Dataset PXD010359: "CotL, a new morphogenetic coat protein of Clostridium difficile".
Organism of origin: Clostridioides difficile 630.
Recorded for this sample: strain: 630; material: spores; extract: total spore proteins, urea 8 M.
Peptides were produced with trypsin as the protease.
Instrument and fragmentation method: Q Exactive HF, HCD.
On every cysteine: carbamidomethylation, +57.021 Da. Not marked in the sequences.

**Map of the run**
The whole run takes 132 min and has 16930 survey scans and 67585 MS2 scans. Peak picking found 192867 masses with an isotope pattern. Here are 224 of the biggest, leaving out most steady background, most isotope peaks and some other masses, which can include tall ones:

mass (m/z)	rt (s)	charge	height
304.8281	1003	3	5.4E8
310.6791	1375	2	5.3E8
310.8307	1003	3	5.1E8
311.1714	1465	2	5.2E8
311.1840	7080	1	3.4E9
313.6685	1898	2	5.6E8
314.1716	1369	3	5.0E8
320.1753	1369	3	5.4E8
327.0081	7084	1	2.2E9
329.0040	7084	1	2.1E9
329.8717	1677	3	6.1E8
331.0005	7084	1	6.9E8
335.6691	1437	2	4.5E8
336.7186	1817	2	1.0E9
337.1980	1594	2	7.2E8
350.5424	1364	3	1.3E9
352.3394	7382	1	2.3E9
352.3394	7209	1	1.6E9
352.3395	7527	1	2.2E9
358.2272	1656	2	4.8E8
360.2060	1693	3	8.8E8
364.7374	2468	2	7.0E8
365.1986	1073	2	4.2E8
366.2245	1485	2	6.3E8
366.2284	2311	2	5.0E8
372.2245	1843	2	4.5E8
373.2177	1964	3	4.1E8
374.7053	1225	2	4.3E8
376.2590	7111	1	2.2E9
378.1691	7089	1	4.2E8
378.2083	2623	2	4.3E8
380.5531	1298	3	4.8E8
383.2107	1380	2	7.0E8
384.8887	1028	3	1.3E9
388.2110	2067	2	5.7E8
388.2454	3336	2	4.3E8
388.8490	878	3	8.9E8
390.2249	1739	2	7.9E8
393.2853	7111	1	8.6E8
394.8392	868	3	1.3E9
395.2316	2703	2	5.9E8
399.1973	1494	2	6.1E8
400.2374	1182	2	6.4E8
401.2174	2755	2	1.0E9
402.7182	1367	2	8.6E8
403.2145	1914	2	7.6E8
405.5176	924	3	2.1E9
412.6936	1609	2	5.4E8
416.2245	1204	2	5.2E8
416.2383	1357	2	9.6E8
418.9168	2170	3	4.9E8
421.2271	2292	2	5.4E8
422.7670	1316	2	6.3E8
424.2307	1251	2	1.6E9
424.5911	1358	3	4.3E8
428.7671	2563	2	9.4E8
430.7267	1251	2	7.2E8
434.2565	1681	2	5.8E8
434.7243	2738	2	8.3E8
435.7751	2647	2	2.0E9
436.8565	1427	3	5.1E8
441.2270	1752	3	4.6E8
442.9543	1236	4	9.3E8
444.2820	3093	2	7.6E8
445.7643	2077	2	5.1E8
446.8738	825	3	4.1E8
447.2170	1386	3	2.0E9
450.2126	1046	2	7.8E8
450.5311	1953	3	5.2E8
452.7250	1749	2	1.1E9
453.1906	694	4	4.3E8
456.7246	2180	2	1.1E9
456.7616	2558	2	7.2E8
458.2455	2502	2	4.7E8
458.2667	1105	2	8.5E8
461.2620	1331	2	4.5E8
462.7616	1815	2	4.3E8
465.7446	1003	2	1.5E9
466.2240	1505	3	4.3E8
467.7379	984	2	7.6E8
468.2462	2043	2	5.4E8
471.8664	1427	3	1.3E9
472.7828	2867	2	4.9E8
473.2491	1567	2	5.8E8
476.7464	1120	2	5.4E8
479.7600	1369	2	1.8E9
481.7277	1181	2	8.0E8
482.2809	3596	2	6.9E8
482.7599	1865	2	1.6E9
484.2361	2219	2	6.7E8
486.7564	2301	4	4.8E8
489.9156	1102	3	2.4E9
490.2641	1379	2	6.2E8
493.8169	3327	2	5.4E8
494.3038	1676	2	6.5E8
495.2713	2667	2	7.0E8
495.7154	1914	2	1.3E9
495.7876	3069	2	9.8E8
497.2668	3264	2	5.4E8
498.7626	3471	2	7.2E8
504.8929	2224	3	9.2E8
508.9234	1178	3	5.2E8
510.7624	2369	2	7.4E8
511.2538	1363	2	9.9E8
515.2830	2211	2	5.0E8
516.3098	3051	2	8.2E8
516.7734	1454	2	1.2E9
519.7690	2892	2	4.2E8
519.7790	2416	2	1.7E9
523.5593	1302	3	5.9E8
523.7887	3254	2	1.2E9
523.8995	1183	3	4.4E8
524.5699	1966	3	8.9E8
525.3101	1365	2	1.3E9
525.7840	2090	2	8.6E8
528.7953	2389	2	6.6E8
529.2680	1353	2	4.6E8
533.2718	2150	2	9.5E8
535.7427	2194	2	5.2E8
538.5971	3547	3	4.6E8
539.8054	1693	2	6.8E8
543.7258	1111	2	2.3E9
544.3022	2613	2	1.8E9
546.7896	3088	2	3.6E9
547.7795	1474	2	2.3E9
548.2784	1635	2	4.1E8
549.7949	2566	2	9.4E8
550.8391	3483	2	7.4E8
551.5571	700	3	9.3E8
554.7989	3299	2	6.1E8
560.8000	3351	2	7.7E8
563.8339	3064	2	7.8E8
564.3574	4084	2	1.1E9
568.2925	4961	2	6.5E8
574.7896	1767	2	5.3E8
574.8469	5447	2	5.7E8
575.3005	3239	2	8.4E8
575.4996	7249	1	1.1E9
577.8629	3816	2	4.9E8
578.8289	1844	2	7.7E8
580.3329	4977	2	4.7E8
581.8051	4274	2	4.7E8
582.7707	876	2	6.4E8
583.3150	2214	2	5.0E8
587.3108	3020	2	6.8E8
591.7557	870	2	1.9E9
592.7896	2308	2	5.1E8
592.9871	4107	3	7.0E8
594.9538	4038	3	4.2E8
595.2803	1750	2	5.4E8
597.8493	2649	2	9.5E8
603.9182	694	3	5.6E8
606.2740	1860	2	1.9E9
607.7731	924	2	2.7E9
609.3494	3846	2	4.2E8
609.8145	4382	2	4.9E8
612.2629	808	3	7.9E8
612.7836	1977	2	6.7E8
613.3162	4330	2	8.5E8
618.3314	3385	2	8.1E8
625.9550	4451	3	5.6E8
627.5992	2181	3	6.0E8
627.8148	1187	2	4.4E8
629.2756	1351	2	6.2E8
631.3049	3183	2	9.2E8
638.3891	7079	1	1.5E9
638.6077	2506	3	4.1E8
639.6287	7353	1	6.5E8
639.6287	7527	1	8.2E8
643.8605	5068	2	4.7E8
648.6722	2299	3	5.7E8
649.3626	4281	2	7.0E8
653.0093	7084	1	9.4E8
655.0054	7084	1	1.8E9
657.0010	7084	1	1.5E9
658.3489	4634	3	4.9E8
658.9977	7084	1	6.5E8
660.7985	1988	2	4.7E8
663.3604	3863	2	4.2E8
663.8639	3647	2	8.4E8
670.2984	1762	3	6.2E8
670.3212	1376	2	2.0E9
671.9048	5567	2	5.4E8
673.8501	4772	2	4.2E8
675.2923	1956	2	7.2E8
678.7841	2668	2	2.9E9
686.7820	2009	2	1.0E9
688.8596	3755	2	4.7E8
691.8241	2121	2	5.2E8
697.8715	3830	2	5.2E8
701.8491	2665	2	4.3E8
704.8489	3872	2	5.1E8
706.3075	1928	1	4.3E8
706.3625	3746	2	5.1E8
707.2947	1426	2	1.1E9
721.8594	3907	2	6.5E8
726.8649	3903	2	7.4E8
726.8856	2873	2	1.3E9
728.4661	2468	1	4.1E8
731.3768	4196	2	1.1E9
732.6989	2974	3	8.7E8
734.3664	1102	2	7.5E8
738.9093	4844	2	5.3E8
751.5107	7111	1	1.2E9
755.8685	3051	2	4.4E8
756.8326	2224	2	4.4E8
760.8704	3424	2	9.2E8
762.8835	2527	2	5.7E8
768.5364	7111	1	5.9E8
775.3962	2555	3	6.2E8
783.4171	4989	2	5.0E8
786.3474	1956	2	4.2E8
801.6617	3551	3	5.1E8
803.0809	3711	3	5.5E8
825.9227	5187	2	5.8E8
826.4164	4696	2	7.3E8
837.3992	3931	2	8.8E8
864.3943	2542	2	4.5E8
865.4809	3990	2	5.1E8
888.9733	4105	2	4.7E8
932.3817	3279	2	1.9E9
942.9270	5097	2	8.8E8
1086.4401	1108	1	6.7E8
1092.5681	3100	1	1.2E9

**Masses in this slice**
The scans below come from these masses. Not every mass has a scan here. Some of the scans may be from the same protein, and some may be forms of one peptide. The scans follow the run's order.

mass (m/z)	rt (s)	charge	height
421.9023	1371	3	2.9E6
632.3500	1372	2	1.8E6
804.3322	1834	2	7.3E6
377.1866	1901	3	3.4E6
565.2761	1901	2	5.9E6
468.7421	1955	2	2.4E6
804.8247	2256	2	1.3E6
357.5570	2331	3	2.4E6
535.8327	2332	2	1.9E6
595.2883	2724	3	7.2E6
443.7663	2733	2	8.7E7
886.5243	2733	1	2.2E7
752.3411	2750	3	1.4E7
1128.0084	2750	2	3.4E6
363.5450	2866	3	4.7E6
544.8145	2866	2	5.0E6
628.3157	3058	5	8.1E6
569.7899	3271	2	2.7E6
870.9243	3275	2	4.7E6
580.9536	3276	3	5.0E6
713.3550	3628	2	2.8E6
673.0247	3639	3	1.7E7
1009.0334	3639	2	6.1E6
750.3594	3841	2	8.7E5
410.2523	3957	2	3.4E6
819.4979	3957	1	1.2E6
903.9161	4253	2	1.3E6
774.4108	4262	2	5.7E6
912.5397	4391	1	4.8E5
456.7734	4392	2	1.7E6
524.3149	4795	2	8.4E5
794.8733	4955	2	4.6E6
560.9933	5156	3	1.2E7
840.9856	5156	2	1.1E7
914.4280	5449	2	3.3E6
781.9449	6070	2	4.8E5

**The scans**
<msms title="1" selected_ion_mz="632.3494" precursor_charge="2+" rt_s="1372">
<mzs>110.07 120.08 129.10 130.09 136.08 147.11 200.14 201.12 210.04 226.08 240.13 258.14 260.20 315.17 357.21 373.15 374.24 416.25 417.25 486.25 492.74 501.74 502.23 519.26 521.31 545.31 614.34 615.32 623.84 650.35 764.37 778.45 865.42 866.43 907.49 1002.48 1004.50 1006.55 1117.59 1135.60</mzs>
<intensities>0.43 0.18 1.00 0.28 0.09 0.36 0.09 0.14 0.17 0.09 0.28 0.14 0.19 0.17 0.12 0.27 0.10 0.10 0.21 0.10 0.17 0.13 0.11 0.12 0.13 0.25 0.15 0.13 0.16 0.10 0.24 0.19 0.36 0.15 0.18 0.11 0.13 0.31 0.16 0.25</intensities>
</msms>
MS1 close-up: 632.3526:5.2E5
First choice: KEVEKEFNIK (prob. 0.99)
Protein: Glucokinase, ROK family (CD630_22360, Q185B0)
Interpreted peaks: 120.08 = F immonium | 129.10 = y1-H2O | 130.09 = y1-NH3 | 147.11 = y1 | 240.13 = b2-H2O | 258.14 = b2 | 260.20 = y2 | 357.21 = b3 | 374.24 = y3 | 486.25 = b4 | 519.26 = int. KEFN | 521.31 = y4 | 650.35 = y5 | 778.45 = y6 | 907.49 = y7 | 1004.50 = b8 | 1006.55 = y8 | 1117.59 = b9 | 1135.60 = y9

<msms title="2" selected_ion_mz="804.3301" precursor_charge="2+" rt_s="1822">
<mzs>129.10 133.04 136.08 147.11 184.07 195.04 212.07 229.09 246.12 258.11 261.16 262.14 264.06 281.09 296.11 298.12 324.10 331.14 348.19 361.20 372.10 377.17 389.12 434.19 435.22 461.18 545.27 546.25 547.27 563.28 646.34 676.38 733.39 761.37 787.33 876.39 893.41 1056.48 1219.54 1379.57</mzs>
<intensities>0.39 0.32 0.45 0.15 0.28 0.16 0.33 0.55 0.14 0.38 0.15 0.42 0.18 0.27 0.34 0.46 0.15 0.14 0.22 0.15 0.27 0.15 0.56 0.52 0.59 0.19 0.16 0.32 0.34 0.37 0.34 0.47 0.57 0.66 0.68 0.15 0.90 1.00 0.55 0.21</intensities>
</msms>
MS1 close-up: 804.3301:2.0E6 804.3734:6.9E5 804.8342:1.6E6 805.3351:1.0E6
First choice: NNCYYCGIQSSNK (prob. 0.99)
Protein: Biotin synthase (bioB1, Q185U5)
Interpreted peaks: 129.10 = y1-H2O | 133.04 = C(cam) immonium | 136.08 = Y immonium | 147.11 = y1 | 212.07 = b2-NH3 | 229.09 = b2 | 261.16 = y2 | 296.11 = int. CY-CO | 324.10 = int. CY | 331.14 = int. CGI | 348.19 = y3 | 372.10 = b3-NH3 | 389.12 = b3 | 435.22 = y4 | 545.27 = y5-H2O | 546.25 = y5-NH3 | 563.28 = y5 | 733.39 = y7 | 876.39 = y8-NH3 | 893.41 = y8 | 1056.48 = y9 | 1219.54 = y10 | 1379.57 = y11

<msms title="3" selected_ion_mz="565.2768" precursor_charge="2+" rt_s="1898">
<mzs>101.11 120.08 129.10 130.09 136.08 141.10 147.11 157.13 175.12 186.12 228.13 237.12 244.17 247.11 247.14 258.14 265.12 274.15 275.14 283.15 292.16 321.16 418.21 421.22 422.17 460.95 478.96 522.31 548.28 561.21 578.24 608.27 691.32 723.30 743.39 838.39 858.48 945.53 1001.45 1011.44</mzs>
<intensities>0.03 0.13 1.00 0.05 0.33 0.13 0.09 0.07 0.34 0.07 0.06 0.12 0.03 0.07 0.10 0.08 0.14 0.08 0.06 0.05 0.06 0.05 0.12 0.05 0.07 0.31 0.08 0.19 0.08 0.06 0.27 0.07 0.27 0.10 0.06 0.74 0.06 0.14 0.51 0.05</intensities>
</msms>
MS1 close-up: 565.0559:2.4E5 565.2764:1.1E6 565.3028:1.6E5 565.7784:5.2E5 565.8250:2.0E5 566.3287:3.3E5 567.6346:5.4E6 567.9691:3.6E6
First choice: KYFLCGADR (prob. 0.99)
Protein: Biotin synthase (bioB1, Q185U5)
Interpreted peaks: 101.11 = a1 | 120.08 = F immonium | 136.08 = Y immonium | 175.12 = y1 | 274.15 = b2-H2O | 275.14 = b2-NH3 | 292.16 = b2 | 418.21 = y4 | 421.22 = b3-H2O | 561.21 = y5-NH3 | 578.24 = y5 | 691.32 = y6 | 838.39 = y7 | 1001.45 = y8

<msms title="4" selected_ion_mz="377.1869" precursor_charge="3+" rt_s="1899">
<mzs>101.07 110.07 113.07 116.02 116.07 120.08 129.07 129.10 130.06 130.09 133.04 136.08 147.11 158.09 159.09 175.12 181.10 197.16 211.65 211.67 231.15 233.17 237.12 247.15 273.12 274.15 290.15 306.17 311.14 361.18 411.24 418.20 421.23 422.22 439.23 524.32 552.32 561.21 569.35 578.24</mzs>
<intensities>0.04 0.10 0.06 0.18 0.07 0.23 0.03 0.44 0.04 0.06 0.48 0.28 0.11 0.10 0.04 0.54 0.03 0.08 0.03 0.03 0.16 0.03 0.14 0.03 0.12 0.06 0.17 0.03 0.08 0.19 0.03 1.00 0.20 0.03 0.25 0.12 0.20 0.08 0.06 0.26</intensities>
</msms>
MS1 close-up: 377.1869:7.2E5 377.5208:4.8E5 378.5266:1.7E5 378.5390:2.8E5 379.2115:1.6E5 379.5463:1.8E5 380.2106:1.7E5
Same neutral mass as scan 3, at another charge and at about the same time. Recurring here: scan 3's y1, y4 and y5.
First choice: KYFLCGADR (prob. 0.99)
Protein: Biotin synthase (bioB1, Q185U5)
Interpreted peaks: 101.07 = int. GA-CO | 120.08 = F immonium | 129.07 = int. GA | 133.04 = C(cam) immonium | 136.08 = Y immonium | 158.09 = y1-NH3 | 175.12 = y1 | 181.10 = y3++ | 273.12 = y2-NH3 | 274.15 = b2-H2O | 290.15 = y2 | 311.14 = int. YF | 361.18 = y3 | 411.24 = a3 | 418.20 = y4 | 421.23 = b3-H2O | 439.23 = b3 | 524.32 = a4 | 552.32 = b4 | 561.21 = y5-NH3 | 578.24 = y5

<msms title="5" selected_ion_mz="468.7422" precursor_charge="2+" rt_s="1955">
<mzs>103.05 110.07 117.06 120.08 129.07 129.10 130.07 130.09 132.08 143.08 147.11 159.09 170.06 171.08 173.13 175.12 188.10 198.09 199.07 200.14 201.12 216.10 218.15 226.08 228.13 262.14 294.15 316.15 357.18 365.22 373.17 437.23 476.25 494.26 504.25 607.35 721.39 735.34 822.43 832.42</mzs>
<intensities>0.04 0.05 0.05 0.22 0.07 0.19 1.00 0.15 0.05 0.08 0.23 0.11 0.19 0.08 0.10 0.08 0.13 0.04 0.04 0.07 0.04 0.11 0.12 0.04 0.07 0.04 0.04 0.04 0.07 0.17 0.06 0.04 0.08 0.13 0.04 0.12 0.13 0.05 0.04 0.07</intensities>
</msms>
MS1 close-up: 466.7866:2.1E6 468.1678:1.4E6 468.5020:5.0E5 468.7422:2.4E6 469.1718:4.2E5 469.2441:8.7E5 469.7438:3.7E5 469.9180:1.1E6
First choice: NTNIEFAK (prob. 0.99)
Protein: Glucokinase, ROK family (CD630_22360, Q185B0)
Interpreted peaks: 120.08 = F immonium | 129.10 = y1-H2O | 130.09 = y1-NH3 | 147.11 = y1 | 188.10 = a2 | 198.09 = b2-H2O | 199.07 = b2-NH3 | 200.14 = y2-H2O | 201.12 = y2-NH3 | 216.10 = b2 | 218.15 = y2 | 357.18 = int. NIE | 365.22 = y3 | 476.25 = y4-H2O | 494.26 = y4 | 504.25 = int. NIEF | 607.35 = y5 | 721.39 = y6 | 822.43 = y7

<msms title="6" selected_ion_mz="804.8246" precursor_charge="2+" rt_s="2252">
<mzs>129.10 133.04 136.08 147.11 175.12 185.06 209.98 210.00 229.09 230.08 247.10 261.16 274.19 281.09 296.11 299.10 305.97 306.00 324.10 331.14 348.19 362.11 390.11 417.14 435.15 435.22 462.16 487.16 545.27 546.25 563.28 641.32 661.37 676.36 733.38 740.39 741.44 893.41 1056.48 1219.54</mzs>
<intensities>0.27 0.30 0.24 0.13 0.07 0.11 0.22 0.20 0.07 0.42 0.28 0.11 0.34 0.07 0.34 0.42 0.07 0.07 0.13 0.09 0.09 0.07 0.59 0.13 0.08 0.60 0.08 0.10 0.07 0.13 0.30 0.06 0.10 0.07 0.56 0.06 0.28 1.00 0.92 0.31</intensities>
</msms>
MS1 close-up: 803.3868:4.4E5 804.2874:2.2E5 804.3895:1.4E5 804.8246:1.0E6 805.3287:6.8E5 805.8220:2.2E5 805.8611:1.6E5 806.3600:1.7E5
Against scan 2, the neutral mass is about 0.99 Da heavier. Shared peaks include scan 2's y2, y3, y4, y5, y7, y8, y9 and y10. Moved by the same mass: that scan's b2 to 230.08, b3 to 390.11.
First choice: N[Deamidated]NCYYCGIQSSNK (prob. 0.55); else NN[Deamidated]CYYCGIQSSNK (prob. 0.35)
Protein: Biotin synthase (bioB1, Q185U5)
Interpreted peaks (top candidate): 129.10 = y1-H2O | 133.04 = C(cam) immonium | 136.08 = Y immonium | 147.11 = y1 | 230.08 = b2 | 261.16 = y2 | 296.11 = int. CY-CO | 324.10 = int. CY | 331.14 = int. CGI | 348.19 = y3 | 362.11 = a3 | 390.11 = b3 | 435.22 = y4 | 487.16 = int. CYY | 545.27 = y5-H2O | 546.25 = y5-NH3 | 563.28 = y5 | 676.36 = y6 | 733.38 = y7 | 893.41 = y8 | 1056.48 = y9 | 1219.54 = y10

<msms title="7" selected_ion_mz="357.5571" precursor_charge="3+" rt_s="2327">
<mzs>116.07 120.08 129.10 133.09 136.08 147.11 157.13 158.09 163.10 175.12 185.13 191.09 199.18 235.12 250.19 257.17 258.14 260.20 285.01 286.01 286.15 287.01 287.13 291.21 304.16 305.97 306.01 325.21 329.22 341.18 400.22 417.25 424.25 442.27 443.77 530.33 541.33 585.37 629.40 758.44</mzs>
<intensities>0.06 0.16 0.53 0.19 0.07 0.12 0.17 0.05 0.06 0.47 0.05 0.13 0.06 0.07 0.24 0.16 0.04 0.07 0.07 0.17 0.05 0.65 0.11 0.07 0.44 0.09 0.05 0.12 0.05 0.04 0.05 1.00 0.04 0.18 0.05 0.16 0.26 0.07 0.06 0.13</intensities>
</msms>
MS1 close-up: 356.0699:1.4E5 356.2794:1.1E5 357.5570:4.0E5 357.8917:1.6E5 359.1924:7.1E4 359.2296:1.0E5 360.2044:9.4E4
First choice: ALKEVLIER (prob. 0.99)
Protein: Glucokinase, ROK family (CD630_22360, Q185B0)
Interpreted peaks: 157.13 = a2 | 158.09 = y1-NH3 | 175.12 = y1 | 185.13 = b2 | 258.14 = int. KE | 286.15 = y2-H2O | 287.13 = y2-NH3 | 304.16 = y2 | 400.22 = y3-NH3 | 417.25 = y3 | 424.25 = b4-H2O | 442.27 = b4 | 443.77 = y7++ | 530.33 = y4 | 541.33 = b5 | 629.40 = y5 | 758.44 = y6

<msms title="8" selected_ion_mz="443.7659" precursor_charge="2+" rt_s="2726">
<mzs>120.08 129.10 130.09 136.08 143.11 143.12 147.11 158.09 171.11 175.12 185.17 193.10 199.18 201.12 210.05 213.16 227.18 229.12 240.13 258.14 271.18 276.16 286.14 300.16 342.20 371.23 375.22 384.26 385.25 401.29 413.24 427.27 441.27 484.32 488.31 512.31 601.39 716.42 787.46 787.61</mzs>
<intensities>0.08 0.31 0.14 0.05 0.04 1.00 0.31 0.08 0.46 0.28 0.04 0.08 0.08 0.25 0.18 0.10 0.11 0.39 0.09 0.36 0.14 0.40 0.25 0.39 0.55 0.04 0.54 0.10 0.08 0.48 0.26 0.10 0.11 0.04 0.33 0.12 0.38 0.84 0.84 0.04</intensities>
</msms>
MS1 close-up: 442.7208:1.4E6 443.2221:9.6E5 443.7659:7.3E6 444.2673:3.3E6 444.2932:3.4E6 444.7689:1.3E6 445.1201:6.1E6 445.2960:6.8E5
First choice: VADLLVEK (prob. 0.99)
Protein: UDP-N-acetylmuramate--L-alanine ligase (murC, Q181B7)
Interpreted peaks: 129.10 = y1-H2O | 130.09 = y1-NH3 | 143.12 = a2 | 147.11 = y1 | 171.11 = b2 | 185.17 = int. LV-CO | 199.18 = int. LL-CO | 201.12 = int. DL-CO | 213.16 = int. LV | 227.18 = int. LL | 229.12 = int. DL | 258.14 = a3 | 276.16 = y2 | 286.14 = b3 | 300.16 = int. ADL | 342.20 = int. DLL | 375.22 = y3 | 413.24 = int. ADLL | 441.27 = int. DLLV | 488.31 = y4 | 512.31 = b5 | 601.39 = y5 | 716.42 = y6 | 787.46 = y7

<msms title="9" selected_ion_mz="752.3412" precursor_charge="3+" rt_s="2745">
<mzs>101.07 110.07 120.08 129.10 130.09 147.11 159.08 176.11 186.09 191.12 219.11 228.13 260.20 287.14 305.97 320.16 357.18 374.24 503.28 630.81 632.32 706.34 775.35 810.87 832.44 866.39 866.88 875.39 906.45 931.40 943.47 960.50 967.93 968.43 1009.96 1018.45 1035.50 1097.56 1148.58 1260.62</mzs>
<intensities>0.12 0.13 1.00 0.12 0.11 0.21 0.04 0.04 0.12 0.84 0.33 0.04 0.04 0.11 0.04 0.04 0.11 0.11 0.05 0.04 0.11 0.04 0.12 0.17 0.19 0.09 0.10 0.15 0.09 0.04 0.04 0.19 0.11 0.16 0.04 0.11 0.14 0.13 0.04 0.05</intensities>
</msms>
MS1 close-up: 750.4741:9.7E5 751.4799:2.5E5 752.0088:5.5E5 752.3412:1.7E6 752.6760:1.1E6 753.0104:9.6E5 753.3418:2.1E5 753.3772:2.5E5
First choice: AFTGQEACEYHQSLEENIK picked at isotope +1 (prob. 0.99)
Protein: Biotin synthase (bioB1, Q185U5)
Interpreted peaks: 101.07 = Q immonium | 110.07 = H immonium | 120.08 = F immonium | 129.10 = y1-H2O | 130.09 = y1-NH3 | 147.11 = y1 | 159.08 = int. TG | 186.09 = int. GQ | 191.12 = a2 | 219.11 = b2 | 228.13 = int. NI | 260.20 = y2 | 287.14 = int. TGQ | 320.16 = b3 | 357.18 = int. ENI | 374.24 = y3 | 503.28 = y4 | 630.81 = y10++ | 632.32 = y5 | 775.35 = y12++ | 810.87 = y13++ | 832.44 = y7 | 866.39 = y14-H2O++ | 866.88 = y14-NH3++ | 875.39 = y14++ | 943.47 = y8-NH3 | 960.50 = y8 | 967.93 = y16++ | 968.43 = y16++ M+1 | 1018.45 = y17++ | 1097.56 = y9 | 1260.62 = y10

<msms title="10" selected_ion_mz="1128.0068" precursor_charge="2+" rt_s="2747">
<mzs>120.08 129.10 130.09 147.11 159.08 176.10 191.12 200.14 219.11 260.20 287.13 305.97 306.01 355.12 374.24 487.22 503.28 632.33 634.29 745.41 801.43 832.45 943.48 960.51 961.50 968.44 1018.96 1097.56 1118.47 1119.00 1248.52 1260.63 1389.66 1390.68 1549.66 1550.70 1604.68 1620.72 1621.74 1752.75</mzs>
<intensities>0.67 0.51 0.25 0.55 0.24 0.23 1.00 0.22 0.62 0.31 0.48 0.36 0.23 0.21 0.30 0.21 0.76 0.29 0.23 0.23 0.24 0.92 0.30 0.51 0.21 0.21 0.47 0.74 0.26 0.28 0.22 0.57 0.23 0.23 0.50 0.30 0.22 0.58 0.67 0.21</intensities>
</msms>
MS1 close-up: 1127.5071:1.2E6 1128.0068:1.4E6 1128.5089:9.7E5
First choice: AFTGQEACEYHQSLEENIK picked at isotope +1 (prob. 0.98)
Protein: Biotin synthase (bioB1, Q185U5)
Interpreted peaks: 120.08 = F immonium | 129.10 = y1-H2O | 130.09 = y1-NH3 | 147.11 = y1 | 159.08 = int. TG | 191.12 = a2 | 219.11 = b2 | 260.20 = y2 | 287.13 = int. TGQ | 374.24 = y3 | 503.28 = y4 | 632.33 = y5 | 634.29 = b6 | 745.41 = y6 | 832.45 = y7 | 943.48 = y8-NH3 | 960.51 = y8 | 1097.56 = y9 | 1119.00 = p-NH3++ | 1260.63 = y10 | 1389.66 = y11 | 1604.68 = b14-H2O | 1620.72 = y13

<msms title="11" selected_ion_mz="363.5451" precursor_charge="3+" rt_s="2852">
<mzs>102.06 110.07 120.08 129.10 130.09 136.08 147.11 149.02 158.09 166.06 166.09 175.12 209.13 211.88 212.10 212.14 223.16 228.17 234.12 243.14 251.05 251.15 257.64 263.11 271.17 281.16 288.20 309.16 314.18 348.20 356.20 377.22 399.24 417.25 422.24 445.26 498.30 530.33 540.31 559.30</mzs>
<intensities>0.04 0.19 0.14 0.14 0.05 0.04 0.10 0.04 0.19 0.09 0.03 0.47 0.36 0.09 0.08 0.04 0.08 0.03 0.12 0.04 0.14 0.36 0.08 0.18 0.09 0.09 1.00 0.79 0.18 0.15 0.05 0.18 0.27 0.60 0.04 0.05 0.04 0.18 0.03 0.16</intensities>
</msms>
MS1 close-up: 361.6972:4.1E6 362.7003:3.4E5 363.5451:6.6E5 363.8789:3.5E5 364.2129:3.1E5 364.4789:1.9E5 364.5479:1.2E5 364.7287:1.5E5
First choice: LHPPNIELR (prob. 0.99)
Protein: Biotin synthase (bioB1, Q185U5)
Interpreted peaks: 102.06 = E immonium | 110.07 = H immonium | 158.09 = y1-NH3 | 175.12 = y1 | 212.10 = int. PN | 223.16 = a2 | 243.14 = int. IE | 251.15 = b2 | 271.17 = y2-NH3 | 288.20 = y2 | 309.16 = int. PPN | 348.20 = b3 | 399.24 = y3-H2O | 417.25 = y3 | 422.24 = int. PPNI | 445.26 = b4 | 530.33 = y4 | 559.30 = b5

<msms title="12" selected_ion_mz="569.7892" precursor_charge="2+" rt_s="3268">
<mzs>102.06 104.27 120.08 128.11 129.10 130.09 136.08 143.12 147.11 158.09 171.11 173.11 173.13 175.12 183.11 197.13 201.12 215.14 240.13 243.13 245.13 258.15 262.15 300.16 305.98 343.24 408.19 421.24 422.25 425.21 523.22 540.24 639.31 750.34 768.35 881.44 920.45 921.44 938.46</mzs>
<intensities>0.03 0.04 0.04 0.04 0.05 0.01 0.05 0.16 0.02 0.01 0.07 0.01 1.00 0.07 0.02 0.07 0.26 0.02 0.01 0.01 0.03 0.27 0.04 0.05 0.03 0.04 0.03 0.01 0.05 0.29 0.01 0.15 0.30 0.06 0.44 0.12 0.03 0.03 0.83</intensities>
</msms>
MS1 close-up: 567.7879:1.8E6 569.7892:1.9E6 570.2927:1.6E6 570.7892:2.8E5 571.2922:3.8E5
First choice: SLGLEVDYSR (prob. 0.99)
Protein: Biotin synthase (bioB1, Q185U5)
Interpreted peaks: 102.06 = E immonium | 136.08 = Y immonium | 143.12 = int. LG-CO | 158.09 = y1-NH3 | 171.11 = int. LG | 173.13 = a2 | 175.12 = y1 | 183.11 = b2-H2O | 201.12 = b2 | 215.14 = int. LE-CO | 240.13 = b3-H2O | 243.13 = int. LE | 245.13 = y2-NH3 | 258.15 = b3 | 262.15 = y2 | 300.16 = int. GLE | 408.19 = y3-NH3 | 425.21 = y3 | 523.22 = y4-NH3 | 540.24 = y4 | 639.31 = y5 | 750.34 = y6-H2O | 768.35 = y6 | 881.44 = y7 | 920.45 = y8-H2O | 921.44 = y8-NH3 | 938.46 = y8

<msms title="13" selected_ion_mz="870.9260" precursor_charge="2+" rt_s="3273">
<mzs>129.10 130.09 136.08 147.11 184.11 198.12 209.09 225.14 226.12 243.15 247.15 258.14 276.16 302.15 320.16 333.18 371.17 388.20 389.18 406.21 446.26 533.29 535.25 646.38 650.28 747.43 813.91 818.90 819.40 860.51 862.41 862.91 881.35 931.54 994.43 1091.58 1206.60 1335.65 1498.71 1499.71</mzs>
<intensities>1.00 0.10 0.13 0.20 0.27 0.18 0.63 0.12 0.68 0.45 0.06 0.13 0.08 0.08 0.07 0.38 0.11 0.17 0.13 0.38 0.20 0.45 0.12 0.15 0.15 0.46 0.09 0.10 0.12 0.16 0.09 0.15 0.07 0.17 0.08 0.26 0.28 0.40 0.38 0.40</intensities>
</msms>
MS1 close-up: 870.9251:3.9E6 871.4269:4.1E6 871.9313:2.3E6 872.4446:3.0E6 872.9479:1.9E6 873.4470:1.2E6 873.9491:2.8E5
First choice: NKYEDCAITLSLGEK (prob. 0.99)
Protein: Biotin synthase (bioB1, Q185U5)
Interpreted peaks: 129.10 = y1-H2O | 130.09 = y1-NH3 | 136.08 = Y immonium | 147.11 = y1 | 225.14 = b2-H2O | 226.12 = b2-NH3 | 243.15 = b2 | 258.14 = y2-H2O | 276.16 = y2 | 333.18 = y3 | 388.20 = b3-H2O | 389.18 = b3-NH3 | 406.21 = b3 | 446.26 = y4 | 533.29 = y5 | 535.25 = b4 | 646.38 = y6 | 650.28 = b5 | 747.43 = y7 | 813.91 = y14++ | 860.51 = y8 | 862.41 = p-NH3++ | 862.91 = p-NH3++ M+1 | 881.35 = b7 | 931.54 = y9 | 994.43 = b8 | 1091.58 = y10 | 1206.60 = y11 | 1335.65 = y12 | 1498.71 = y13 | 1499.71 = y13 M+1

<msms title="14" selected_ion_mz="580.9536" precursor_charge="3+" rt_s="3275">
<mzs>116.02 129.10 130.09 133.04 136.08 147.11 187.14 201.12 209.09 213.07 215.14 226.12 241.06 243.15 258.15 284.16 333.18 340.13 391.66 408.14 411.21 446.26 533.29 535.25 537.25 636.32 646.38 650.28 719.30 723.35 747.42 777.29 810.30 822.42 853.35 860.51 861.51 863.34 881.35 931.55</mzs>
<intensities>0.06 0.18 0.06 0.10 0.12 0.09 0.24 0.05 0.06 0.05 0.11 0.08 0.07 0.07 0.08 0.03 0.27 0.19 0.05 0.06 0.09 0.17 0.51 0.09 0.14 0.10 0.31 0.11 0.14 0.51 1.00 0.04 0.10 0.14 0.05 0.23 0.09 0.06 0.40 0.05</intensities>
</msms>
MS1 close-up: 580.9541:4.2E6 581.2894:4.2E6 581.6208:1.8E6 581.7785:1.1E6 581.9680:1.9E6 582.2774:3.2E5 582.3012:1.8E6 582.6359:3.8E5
The same neutral mass as scan 13, at another charge and at about the same time. Shared peaks include scan 13's y1, y3, y4, y5, y6, y7, y8 and y9.
First choice: NKYEDCAITLSLGEK (prob. 0.99)
Protein: Biotin synthase (bioB1, Q185U5)
Interpreted peaks: 129.10 = y1-H2O | 130.09 = y1-NH3 | 133.04 = C(cam) immonium | 136.08 = Y immonium | 147.11 = y1 | 187.14 = int. IT-CO | 201.12 = int. LS | 215.14 = int. IT | 226.12 = b2-NH3 | 243.15 = b2 | 258.15 = y2-H2O | 333.18 = y3 | 408.14 = int. YED | 446.26 = y4 | 533.29 = y5 | 535.25 = b4 | 646.38 = y6 | 650.28 = b5 | 747.42 = y7 | 853.35 = a7 | 860.51 = y8 | 863.34 = b7-H2O | 881.35 = b7 | 931.55 = y9

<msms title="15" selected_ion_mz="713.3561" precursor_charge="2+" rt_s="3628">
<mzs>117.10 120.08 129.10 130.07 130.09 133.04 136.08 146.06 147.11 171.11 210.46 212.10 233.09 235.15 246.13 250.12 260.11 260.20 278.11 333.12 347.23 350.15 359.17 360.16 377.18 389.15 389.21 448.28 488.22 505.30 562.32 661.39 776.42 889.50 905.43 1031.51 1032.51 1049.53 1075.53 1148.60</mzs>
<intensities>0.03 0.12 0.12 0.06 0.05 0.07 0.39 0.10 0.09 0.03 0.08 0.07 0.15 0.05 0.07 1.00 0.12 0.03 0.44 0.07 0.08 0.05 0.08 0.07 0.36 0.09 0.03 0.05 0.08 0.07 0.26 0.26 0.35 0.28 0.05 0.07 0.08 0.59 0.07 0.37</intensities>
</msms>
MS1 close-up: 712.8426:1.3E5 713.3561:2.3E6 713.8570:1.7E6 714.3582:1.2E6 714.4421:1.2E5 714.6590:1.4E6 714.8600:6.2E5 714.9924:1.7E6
First choice: NYVCIDVGGTSIK (prob. 0.99)
Protein: Glucokinase, ROK family (CD630_22360, Q185B0)
Interpreted peaks: 129.10 = y1-H2O | 130.09 = y1-NH3 | 133.04 = C(cam) immonium | 136.08 = Y immonium | 147.11 = y1 | 250.12 = a2 | 260.11 = b2-H2O | 260.20 = y2 | 278.11 = b2 | 347.23 = y3 | 359.17 = b3-H2O | 360.16 = b3-NH3 | 377.18 = b3 | 389.15 = int. CID | 448.28 = y4 | 488.22 = int. VCID | 505.30 = y5 | 562.32 = y6 | 661.39 = y7 | 776.42 = y8 | 889.50 = y9 | 1031.51 = y10-H2O | 1032.51 = y10-NH3 | 1049.53 = y10 | 1148.60 = y11

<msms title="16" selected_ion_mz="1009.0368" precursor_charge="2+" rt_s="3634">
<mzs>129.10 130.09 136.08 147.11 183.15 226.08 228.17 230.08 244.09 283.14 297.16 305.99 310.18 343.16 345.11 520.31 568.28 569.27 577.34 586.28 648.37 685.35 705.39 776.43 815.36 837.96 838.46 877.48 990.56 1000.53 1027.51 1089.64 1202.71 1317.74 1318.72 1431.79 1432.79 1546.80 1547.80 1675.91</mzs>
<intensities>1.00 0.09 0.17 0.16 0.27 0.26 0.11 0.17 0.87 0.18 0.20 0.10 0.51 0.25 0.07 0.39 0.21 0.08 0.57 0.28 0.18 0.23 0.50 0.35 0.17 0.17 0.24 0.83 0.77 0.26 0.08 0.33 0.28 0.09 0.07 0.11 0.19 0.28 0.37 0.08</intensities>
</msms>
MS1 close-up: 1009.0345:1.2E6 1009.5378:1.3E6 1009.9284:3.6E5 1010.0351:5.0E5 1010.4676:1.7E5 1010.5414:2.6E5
First choice: ENVKDNDLVITAGAGPIYK (prob. 0.99)
Protein: UDP-N-acetylmuramate--L-alanine ligase (murC, Q181B7)
Interpreted peaks: 129.10 = y1-H2O | 130.09 = y1-NH3 | 136.08 = Y immonium | 147.11 = y1 | 226.08 = b2-H2O | 228.17 = int. VK | 230.08 = int. DN | 244.09 = b2 | 283.14 = int. GAGP | 310.18 = y2 | 343.16 = b3 | 345.11 = int. DND | 520.31 = y4 | 568.28 = b5-H2O | 577.34 = y5 | 586.28 = b5 | 648.37 = y6 | 685.35 = b13++ | 705.39 = y7 | 776.43 = y8 | 815.36 = b7 | 837.96 = y16++ | 838.46 = y16++ M+1 | 877.48 = y9 | 990.56 = y10 | 1000.53 = p-NH3++ | 1027.51 = b9 | 1089.64 = y11 | 1202.71 = y12 | 1317.74 = y13 | 1431.79 = y14 | 1546.80 = y15 | 1547.80 = y15 M+1

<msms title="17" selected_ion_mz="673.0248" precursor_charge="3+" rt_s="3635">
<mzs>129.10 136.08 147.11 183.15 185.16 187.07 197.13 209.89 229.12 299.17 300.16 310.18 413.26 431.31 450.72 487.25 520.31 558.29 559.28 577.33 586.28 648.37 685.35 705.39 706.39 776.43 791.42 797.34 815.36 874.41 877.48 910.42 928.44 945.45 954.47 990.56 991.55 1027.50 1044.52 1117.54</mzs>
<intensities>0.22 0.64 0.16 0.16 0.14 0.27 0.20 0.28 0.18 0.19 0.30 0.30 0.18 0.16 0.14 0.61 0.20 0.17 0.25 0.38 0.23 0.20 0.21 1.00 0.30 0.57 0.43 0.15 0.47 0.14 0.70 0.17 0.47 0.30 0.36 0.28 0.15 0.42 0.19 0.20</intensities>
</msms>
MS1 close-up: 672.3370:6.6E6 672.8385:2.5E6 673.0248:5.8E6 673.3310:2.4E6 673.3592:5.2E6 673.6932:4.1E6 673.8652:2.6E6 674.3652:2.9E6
Same neutral mass as scan 16, at another charge and at about the same time. The peaks in common include scan 16's y2, y4, y5, y6, y7, y8, y9 and y10.
First choice: ENVKDNDLVITAGAGPIYK (prob. 0.98)
Protein: UDP-N-acetylmuramate--L-alanine ligase (murC, Q181B7)
Interpreted peaks: 129.10 = y1-H2O | 136.08 = Y immonium | 147.11 = y1 | 229.12 = int. DL | 310.18 = y2 | 520.31 = y4 | 558.29 = a5 | 577.33 = y5 | 586.28 = b5 | 648.37 = y6 | 685.35 = b13++ | 705.39 = y7 | 776.43 = y8 | 797.34 = b7-H2O | 815.36 = b7 | 877.48 = y9 | 910.42 = b8-H2O | 928.44 = b8 | 990.56 = y10 | 1027.50 = b9

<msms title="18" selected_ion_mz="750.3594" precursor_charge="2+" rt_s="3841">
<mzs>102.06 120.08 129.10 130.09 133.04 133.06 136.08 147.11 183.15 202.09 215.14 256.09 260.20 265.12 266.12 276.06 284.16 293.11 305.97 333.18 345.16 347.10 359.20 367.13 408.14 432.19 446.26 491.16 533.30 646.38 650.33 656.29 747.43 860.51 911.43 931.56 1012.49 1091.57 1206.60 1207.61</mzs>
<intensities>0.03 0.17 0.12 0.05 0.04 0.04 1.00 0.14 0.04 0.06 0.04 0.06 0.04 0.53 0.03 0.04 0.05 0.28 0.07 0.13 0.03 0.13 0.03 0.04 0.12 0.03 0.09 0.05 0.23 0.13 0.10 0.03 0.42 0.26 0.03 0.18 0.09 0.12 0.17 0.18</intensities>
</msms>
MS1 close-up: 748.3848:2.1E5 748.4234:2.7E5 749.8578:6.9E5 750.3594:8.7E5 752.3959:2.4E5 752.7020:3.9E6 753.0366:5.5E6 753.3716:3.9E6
First choice: YEDCAITLSLGEK picked at isotope +1 (prob. 0.99)
Protein: Biotin synthase (bioB1, Q185U5)
Interpreted peaks: 102.06 = E immonium | 129.10 = y1-H2O | 130.09 = y1-NH3 | 133.04 = C(cam) immonium | 136.08 = Y immonium | 147.11 = y1 | 215.14 = int. IT | 265.12 = a2 | 276.06 = int. DC | 293.11 = b2 | 333.18 = y3 | 345.16 = int. CAI | 347.10 = int. DCA | 408.14 = b3 | 446.26 = y4 | 533.30 = y5 | 646.38 = y6 | 747.43 = y7 | 860.51 = y8 | 931.56 = y9 | 1091.57 = y10 | 1206.60 = y11 | 1207.61 = y11 M+1

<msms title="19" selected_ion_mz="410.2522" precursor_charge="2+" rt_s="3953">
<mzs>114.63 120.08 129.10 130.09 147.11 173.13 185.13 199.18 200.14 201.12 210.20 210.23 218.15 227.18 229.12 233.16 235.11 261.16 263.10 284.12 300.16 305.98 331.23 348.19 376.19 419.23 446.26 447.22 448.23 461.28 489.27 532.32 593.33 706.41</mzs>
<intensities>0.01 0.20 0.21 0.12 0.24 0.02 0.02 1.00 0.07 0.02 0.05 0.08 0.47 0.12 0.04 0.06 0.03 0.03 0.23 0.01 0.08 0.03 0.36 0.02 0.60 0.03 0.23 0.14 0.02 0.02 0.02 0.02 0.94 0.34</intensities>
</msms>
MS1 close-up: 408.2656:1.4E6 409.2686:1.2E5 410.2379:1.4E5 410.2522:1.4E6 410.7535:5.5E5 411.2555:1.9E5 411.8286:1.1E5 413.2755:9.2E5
First choice: IIFDLAK (prob. 0.99)
Protein: Glucokinase, ROK family (CD630_22360, Q185B0)
Interpreted peaks: 120.08 = F immonium | 129.10 = y1-H2O | 130.09 = y1-NH3 | 147.11 = y1 | 185.13 = int. LA | 199.18 = a2 | 200.14 = y2-H2O | 201.12 = y2-NH3 | 218.15 = y2 | 227.18 = b2 | 229.12 = int. DL | 233.16 = int. IF-CO | 235.11 = int. FD-CO | 261.16 = int. IF | 263.10 = int. FD | 300.16 = int. DLA | 331.23 = y3 | 376.19 = int. IFD | 446.26 = y4 | 461.28 = a4 | 489.27 = b4 | 593.33 = y5 | 706.41 = y6

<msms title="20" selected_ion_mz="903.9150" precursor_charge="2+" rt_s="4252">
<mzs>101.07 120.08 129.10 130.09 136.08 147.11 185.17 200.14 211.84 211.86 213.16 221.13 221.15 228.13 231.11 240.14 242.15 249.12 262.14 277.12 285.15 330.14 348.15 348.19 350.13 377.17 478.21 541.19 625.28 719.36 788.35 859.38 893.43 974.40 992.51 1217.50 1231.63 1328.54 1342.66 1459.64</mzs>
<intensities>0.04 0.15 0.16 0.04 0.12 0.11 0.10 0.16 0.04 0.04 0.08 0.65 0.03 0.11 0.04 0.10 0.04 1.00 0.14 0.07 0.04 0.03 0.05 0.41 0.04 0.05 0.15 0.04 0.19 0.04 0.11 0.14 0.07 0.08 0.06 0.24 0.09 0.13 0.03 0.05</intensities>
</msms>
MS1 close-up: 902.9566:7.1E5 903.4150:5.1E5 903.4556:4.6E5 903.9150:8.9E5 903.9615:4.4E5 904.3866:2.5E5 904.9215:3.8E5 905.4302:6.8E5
First choice: TFVLQGGEDAYFTDDK picked at isotope +1 (prob. 0.98)
Protein: Biotin synthase (bioB1, Q185U5)
Interpreted peaks: 101.07 = Q immonium | 120.08 = F immonium | 129.10 = y1-H2O | 130.09 = y1-NH3 | 136.08 = Y immonium | 147.11 = y1 | 185.17 = int. VL-CO | 213.16 = int. VL | 221.13 = a2 | 231.11 = b2-H2O | 242.15 = int. LQ | 249.12 = b2 | 262.14 = y2 | 348.19 = b3 | 350.13 = int. DAY | 377.17 = y3 | 478.21 = y4 | 625.28 = y5 | 788.35 = y6 | 859.38 = y7 | 974.40 = y8 | 1217.50 = y11 | 1328.54 = y12-NH3

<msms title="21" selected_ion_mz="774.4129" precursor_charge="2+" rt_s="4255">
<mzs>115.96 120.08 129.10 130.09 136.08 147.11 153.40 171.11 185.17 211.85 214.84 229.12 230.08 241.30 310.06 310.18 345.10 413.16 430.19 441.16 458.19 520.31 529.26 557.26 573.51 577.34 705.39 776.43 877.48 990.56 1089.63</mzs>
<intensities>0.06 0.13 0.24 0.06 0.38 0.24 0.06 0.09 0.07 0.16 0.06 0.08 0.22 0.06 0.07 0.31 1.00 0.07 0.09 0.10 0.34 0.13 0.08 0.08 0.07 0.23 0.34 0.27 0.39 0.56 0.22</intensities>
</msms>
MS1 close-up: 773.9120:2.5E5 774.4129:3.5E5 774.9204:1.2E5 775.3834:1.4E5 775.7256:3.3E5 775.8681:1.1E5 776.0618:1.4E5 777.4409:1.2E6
First choice: DNDLVITAGAGPIYK picked at isotope +1 (prob. 0.99)
Protein: UDP-N-acetylmuramate--L-alanine ligase (murC, Q181B7)
Interpreted peaks: 129.10 = y1-H2O | 130.09 = y1-NH3 | 136.08 = Y immonium | 147.11 = y1 | 229.12 = int. DL | 230.08 = b2 | 310.18 = y2 | 345.10 = b3 | 430.19 = a4 | 441.16 = b4-NH3 | 458.19 = b4 | 520.31 = y4 | 529.26 = a5 | 557.26 = b5 | 577.34 = y5 | 705.39 = y7 | 776.43 = y8 | 877.48 = y9 | 990.56 = y10 | 1089.63 = y11

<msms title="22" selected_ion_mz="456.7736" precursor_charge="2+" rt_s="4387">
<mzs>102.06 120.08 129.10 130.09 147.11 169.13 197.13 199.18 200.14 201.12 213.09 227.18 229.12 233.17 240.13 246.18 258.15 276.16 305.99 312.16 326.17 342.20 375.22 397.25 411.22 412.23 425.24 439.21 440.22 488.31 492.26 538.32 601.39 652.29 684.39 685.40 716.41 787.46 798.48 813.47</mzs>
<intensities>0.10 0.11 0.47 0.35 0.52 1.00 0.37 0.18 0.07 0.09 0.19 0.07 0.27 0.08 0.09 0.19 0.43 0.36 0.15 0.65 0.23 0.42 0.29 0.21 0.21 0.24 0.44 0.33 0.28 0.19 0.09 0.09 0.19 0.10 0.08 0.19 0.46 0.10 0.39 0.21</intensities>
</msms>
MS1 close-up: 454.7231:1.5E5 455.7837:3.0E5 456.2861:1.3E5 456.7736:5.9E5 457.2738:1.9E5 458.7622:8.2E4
Relative to scan 8, this peptide measures about 26.02 Da heavier. The peaks in common include scan 8's y1, y2, y3, y4, y5, y6 and y7. Moved by the same mass: that scan's b2 to 197.13, b3 to 312.16, b5 to 538.32.
First choice: [Delta:H(2)C(2)]-VADLLVEK (prob. 0.85)
Protein: UDP-N-acetylmuramate--L-alanine ligase (murC, Q181B7)
Interpreted peaks: 102.06 = E immonium | 129.10 = y1-H2O | 130.09 = y1-NH3 | 147.11 = y1 | 169.13 = a2 | 197.13 = b2 | 199.18 = int. LL-CO | 201.12 = int. DL-CO | 227.18 = int. LL | 229.12 = int. DL | 258.15 = y2-H2O | 276.16 = y2 | 312.16 = b3 | 342.20 = int. DLL | 375.22 = y3 | 397.25 = a4 | 425.24 = b4 | 488.31 = y4 | 538.32 = b5 | 601.39 = y5 | 716.41 = y6 | 787.46 = y7

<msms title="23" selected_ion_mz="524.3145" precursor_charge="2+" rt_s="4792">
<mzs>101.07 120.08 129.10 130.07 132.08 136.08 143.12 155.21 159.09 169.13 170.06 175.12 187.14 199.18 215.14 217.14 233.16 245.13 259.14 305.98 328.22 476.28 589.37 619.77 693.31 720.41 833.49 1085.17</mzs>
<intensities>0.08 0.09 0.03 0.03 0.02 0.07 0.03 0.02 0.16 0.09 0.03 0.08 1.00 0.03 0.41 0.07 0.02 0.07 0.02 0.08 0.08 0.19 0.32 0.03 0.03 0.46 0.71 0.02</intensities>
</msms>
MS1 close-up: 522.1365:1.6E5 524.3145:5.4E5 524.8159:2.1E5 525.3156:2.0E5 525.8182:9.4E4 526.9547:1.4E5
First choice: TLLMLSITR (prob. 0.99)
Protein: Biotin synthase (bioB1, Q185U5)
Interpreted peaks: 175.12 = y1 | 187.14 = a2 | 215.14 = b2 | 217.14 = int. LM-CO | 245.13 = int. LM | 259.14 = y2-NH3 | 328.22 = b3 | 476.28 = y4 | 589.37 = y5 | 720.41 = y6 | 833.49 = y7

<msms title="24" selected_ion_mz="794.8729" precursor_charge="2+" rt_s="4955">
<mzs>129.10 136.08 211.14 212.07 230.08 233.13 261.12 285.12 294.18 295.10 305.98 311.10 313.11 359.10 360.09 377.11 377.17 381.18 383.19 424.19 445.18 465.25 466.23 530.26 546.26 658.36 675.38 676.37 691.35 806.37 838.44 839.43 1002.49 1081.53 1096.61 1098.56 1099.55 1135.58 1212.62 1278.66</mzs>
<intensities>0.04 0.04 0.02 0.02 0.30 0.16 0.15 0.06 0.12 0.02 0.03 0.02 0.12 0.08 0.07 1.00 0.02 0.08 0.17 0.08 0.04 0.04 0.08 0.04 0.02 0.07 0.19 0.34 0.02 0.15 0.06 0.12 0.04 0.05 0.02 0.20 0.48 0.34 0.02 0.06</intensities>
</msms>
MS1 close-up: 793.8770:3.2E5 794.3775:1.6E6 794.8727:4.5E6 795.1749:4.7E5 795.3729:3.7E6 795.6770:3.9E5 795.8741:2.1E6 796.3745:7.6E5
First choice: no confident match

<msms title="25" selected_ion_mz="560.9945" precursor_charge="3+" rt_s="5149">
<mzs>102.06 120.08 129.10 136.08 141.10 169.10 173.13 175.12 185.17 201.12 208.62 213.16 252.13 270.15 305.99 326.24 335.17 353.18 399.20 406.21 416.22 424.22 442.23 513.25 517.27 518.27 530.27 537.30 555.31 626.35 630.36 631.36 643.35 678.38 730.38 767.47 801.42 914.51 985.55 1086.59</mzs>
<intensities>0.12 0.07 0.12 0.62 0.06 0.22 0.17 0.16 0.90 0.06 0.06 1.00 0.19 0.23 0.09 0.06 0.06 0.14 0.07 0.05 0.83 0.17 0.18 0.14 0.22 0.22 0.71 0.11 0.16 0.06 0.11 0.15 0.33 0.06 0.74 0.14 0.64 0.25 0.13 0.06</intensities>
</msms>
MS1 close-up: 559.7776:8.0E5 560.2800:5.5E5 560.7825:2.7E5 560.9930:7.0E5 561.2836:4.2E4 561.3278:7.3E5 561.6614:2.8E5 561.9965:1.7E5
First choice: VLLPATTALASINPSGR (prob. 0.99)
Protein: Biotin synthase (bioB1, Q185U5)
Interpreted peaks: 141.10 = int. PA-CO | 169.10 = int. PA | 173.13 = int. SI-CO | 175.12 = y1 | 185.17 = a2 | 201.12 = int. SI | 208.62 = y4++ | 213.16 = b2 | 252.13 = int. PAT-H2O | 270.15 = int. PAT | 326.24 = b3 | 399.20 = y4-NH3 | 416.22 = y4 | 442.23 = int. PATTA | 513.25 = y5-NH3 | 530.27 = y5 | 555.31 = p-NH3+++ | 643.35 = y6 | 730.38 = y7 | 767.47 = b8 | 801.42 = y8 | 914.51 = y9 | 985.55 = y10 | 1086.59 = y11

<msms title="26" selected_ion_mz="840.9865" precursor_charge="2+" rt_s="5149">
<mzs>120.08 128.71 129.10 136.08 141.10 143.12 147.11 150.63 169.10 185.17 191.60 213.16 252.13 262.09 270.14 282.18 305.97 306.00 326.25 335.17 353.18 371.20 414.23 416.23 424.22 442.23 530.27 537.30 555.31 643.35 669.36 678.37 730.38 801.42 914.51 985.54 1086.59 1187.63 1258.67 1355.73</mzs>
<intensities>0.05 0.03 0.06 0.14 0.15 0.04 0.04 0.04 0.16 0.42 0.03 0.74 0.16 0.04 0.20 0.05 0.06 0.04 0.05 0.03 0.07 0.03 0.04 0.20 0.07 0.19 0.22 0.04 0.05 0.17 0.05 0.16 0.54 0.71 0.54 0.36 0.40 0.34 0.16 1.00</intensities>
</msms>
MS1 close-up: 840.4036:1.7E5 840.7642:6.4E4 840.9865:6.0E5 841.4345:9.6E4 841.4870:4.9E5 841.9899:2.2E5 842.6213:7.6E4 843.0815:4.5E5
Same neutral mass as scan 25, in a different charge state and at about the same time. The peaks in common include scan 25's y4, y5, y6, y7, y8, y9, y10 and y11.
First choice: VLLPATTALASINPSGR (prob. 0.99)
Protein: Biotin synthase (bioB1, Q185U5)
Interpreted peaks: 141.10 = int. PA-CO | 169.10 = int. PA | 185.17 = a2 | 213.16 = b2 | 252.13 = int. PAT-H2O | 270.14 = int. PAT | 282.18 = int. LPA | 326.25 = b3 | 416.23 = y4 | 442.23 = int. PATTA | 530.27 = y5 | 643.35 = y6 | 669.36 = y14-H2O++ | 678.37 = y14++ | 730.38 = y7 | 801.42 = y8 | 914.51 = y9 | 985.54 = y10 | 1086.59 = y11 | 1187.63 = y12 | 1258.67 = y13 | 1355.73 = y14

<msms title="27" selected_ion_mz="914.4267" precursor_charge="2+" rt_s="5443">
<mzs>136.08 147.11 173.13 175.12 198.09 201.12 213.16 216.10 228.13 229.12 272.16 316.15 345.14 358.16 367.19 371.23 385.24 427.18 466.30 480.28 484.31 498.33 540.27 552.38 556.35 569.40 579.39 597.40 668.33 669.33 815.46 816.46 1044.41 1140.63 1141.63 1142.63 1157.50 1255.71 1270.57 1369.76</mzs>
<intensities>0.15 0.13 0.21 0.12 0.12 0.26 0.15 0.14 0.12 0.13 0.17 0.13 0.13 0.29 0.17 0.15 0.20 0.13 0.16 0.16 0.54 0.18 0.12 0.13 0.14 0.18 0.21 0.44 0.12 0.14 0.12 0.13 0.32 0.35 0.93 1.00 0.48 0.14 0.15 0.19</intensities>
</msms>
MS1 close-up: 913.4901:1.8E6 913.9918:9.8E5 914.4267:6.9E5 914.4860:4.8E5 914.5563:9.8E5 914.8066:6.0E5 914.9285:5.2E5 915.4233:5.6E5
First choice: LSLDEILECCDIGYK (prob. 0.99)
Protein: Biotin synthase (bioB1, Q185U5)
Interpreted peaks: 136.08 = Y immonium | 147.11 = y1 | 173.13 = a2 | 201.12 = b2 | 316.15 = int. SLD | 358.16 = int. LDE | 367.19 = y3 | 480.28 = y4 | 540.27 = b5-H2O | 1044.41 = y8 | 1157.50 = y9 | 1270.57 = y10

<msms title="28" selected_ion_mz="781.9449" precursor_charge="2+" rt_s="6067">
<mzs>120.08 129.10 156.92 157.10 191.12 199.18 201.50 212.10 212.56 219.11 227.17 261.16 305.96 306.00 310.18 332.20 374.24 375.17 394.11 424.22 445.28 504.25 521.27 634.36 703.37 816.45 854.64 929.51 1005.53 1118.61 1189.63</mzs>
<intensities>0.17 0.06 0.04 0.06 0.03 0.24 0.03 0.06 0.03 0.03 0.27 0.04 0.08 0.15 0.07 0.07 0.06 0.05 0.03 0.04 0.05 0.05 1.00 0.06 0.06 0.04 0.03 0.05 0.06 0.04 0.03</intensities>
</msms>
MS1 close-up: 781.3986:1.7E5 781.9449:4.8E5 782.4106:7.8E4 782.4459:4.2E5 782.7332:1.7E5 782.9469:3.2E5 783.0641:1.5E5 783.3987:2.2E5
First choice: ILFALEELIPNYK (prob. 0.99)
Protein: Glucokinase, ROK family (CD630_22360, Q185B0)
Interpreted peaks: 120.08 = F immonium | 129.10 = y1-H2O | 191.12 = int. FA-CO | 199.18 = a2 | 212.10 = int. PN | 219.11 = int. FA | 227.17 = b2 | 261.16 = int. LF | 310.18 = y2 | 332.20 = int. LFA | 374.24 = b3 | 375.17 = int. PNY | 424.22 = y3 | 445.28 = b4 | 504.25 = y4-NH3 | 521.27 = y4 | 634.36 = y5 | 816.45 = b7 | 1005.53 = y8 | 1118.61 = y9

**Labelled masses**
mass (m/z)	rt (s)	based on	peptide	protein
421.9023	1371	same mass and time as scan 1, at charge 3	KEVEKEFNIK	Glucokinase, ROK family (Q185B0)
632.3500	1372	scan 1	KEVEKEFNIK	Glucokinase, ROK family (Q185B0)
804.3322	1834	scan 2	NNCYYCGIQSSNK	bioB1
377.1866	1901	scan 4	KYFLCGADR	bioB1
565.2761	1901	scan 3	KYFLCGADR	bioB1
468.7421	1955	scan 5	NTNIEFAK	Glucokinase, ROK family (Q185B0)
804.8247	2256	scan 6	N[Deamidated]NCYYCGIQSSNK (uncertain)	bioB1
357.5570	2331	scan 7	ALKEVLIER	Glucokinase, ROK family (Q185B0)
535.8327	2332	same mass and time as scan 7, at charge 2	ALKEVLIER	Glucokinase, ROK family (Q185B0)
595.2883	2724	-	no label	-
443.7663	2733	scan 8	VADLLVEK	murC
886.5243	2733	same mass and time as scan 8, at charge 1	VADLLVEK	murC
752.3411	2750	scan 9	AFTGQEACEYHQSLEENIK picked at isotope +1	bioB1
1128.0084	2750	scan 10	AFTGQEACEYHQSLEENIK picked at isotope +1	bioB1
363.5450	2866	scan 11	LHPPNIELR	bioB1
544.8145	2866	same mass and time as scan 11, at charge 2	LHPPNIELR	bioB1
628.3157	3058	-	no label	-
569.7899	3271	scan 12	SLGLEVDYSR	bioB1
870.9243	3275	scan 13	NKYEDCAITLSLGEK	bioB1
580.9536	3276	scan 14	NKYEDCAITLSLGEK	bioB1
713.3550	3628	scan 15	NYVCIDVGGTSIK	Glucokinase, ROK family (Q185B0)
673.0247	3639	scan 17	ENVKDNDLVITAGAGPIYK	murC
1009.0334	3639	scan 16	ENVKDNDLVITAGAGPIYK	murC
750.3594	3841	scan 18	YEDCAITLSLGEK picked at isotope +1	bioB1
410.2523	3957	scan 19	IIFDLAK	Glucokinase, ROK family (Q185B0)
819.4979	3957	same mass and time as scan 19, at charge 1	IIFDLAK	Glucokinase, ROK family (Q185B0)
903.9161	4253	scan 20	TFVLQGGEDAYFTDDK picked at isotope +1	bioB1
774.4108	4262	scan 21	DNDLVITAGAGPIYK picked at isotope +1	murC
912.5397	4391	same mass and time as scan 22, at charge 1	[Delta:H(2)C(2)]-VADLLVEK	murC
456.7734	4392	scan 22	[Delta:H(2)C(2)]-VADLLVEK	murC
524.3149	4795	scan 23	TLLMLSITR	bioB1
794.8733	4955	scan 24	no label	-
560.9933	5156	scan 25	VLLPATTALASINPSGR	bioB1
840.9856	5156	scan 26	VLLPATTALASINPSGR	bioB1
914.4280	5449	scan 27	LSLDEILECCDIGYK	bioB1
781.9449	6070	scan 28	ILFALEELIPNYK	Glucokinase, ROK family (Q185B0)

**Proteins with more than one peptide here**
- Scans 1, 5, 7, 15, 19 and 28: 6 peptides of Glucokinase, ROK family (CD630_22360, Q185B0). These scans cover residues 3-15, 78-90, 96-105, 199-205, 258-266 and 270-277 of its 295 residues.
- Scans 2, 3, 4, 6, 9, 10, 11, 12, 13, 14, 18, 20, 23, 25, 26 and 27: 11 peptides of Biotin synthase (bioB1, Q185U5). These scans cover residues 76-88, 95-109, 114-129, 139-153, 160-168, 184-192, 263-271, 277-293 and 324-352 of its 361 residues.
- Scans 8, 16, 17, 21 and 22: 3 peptides of UDP-N-acetylmuramate--L-alanine ligase (murC, Q181B7). These scans cover residues 424-450 of its 450 residues.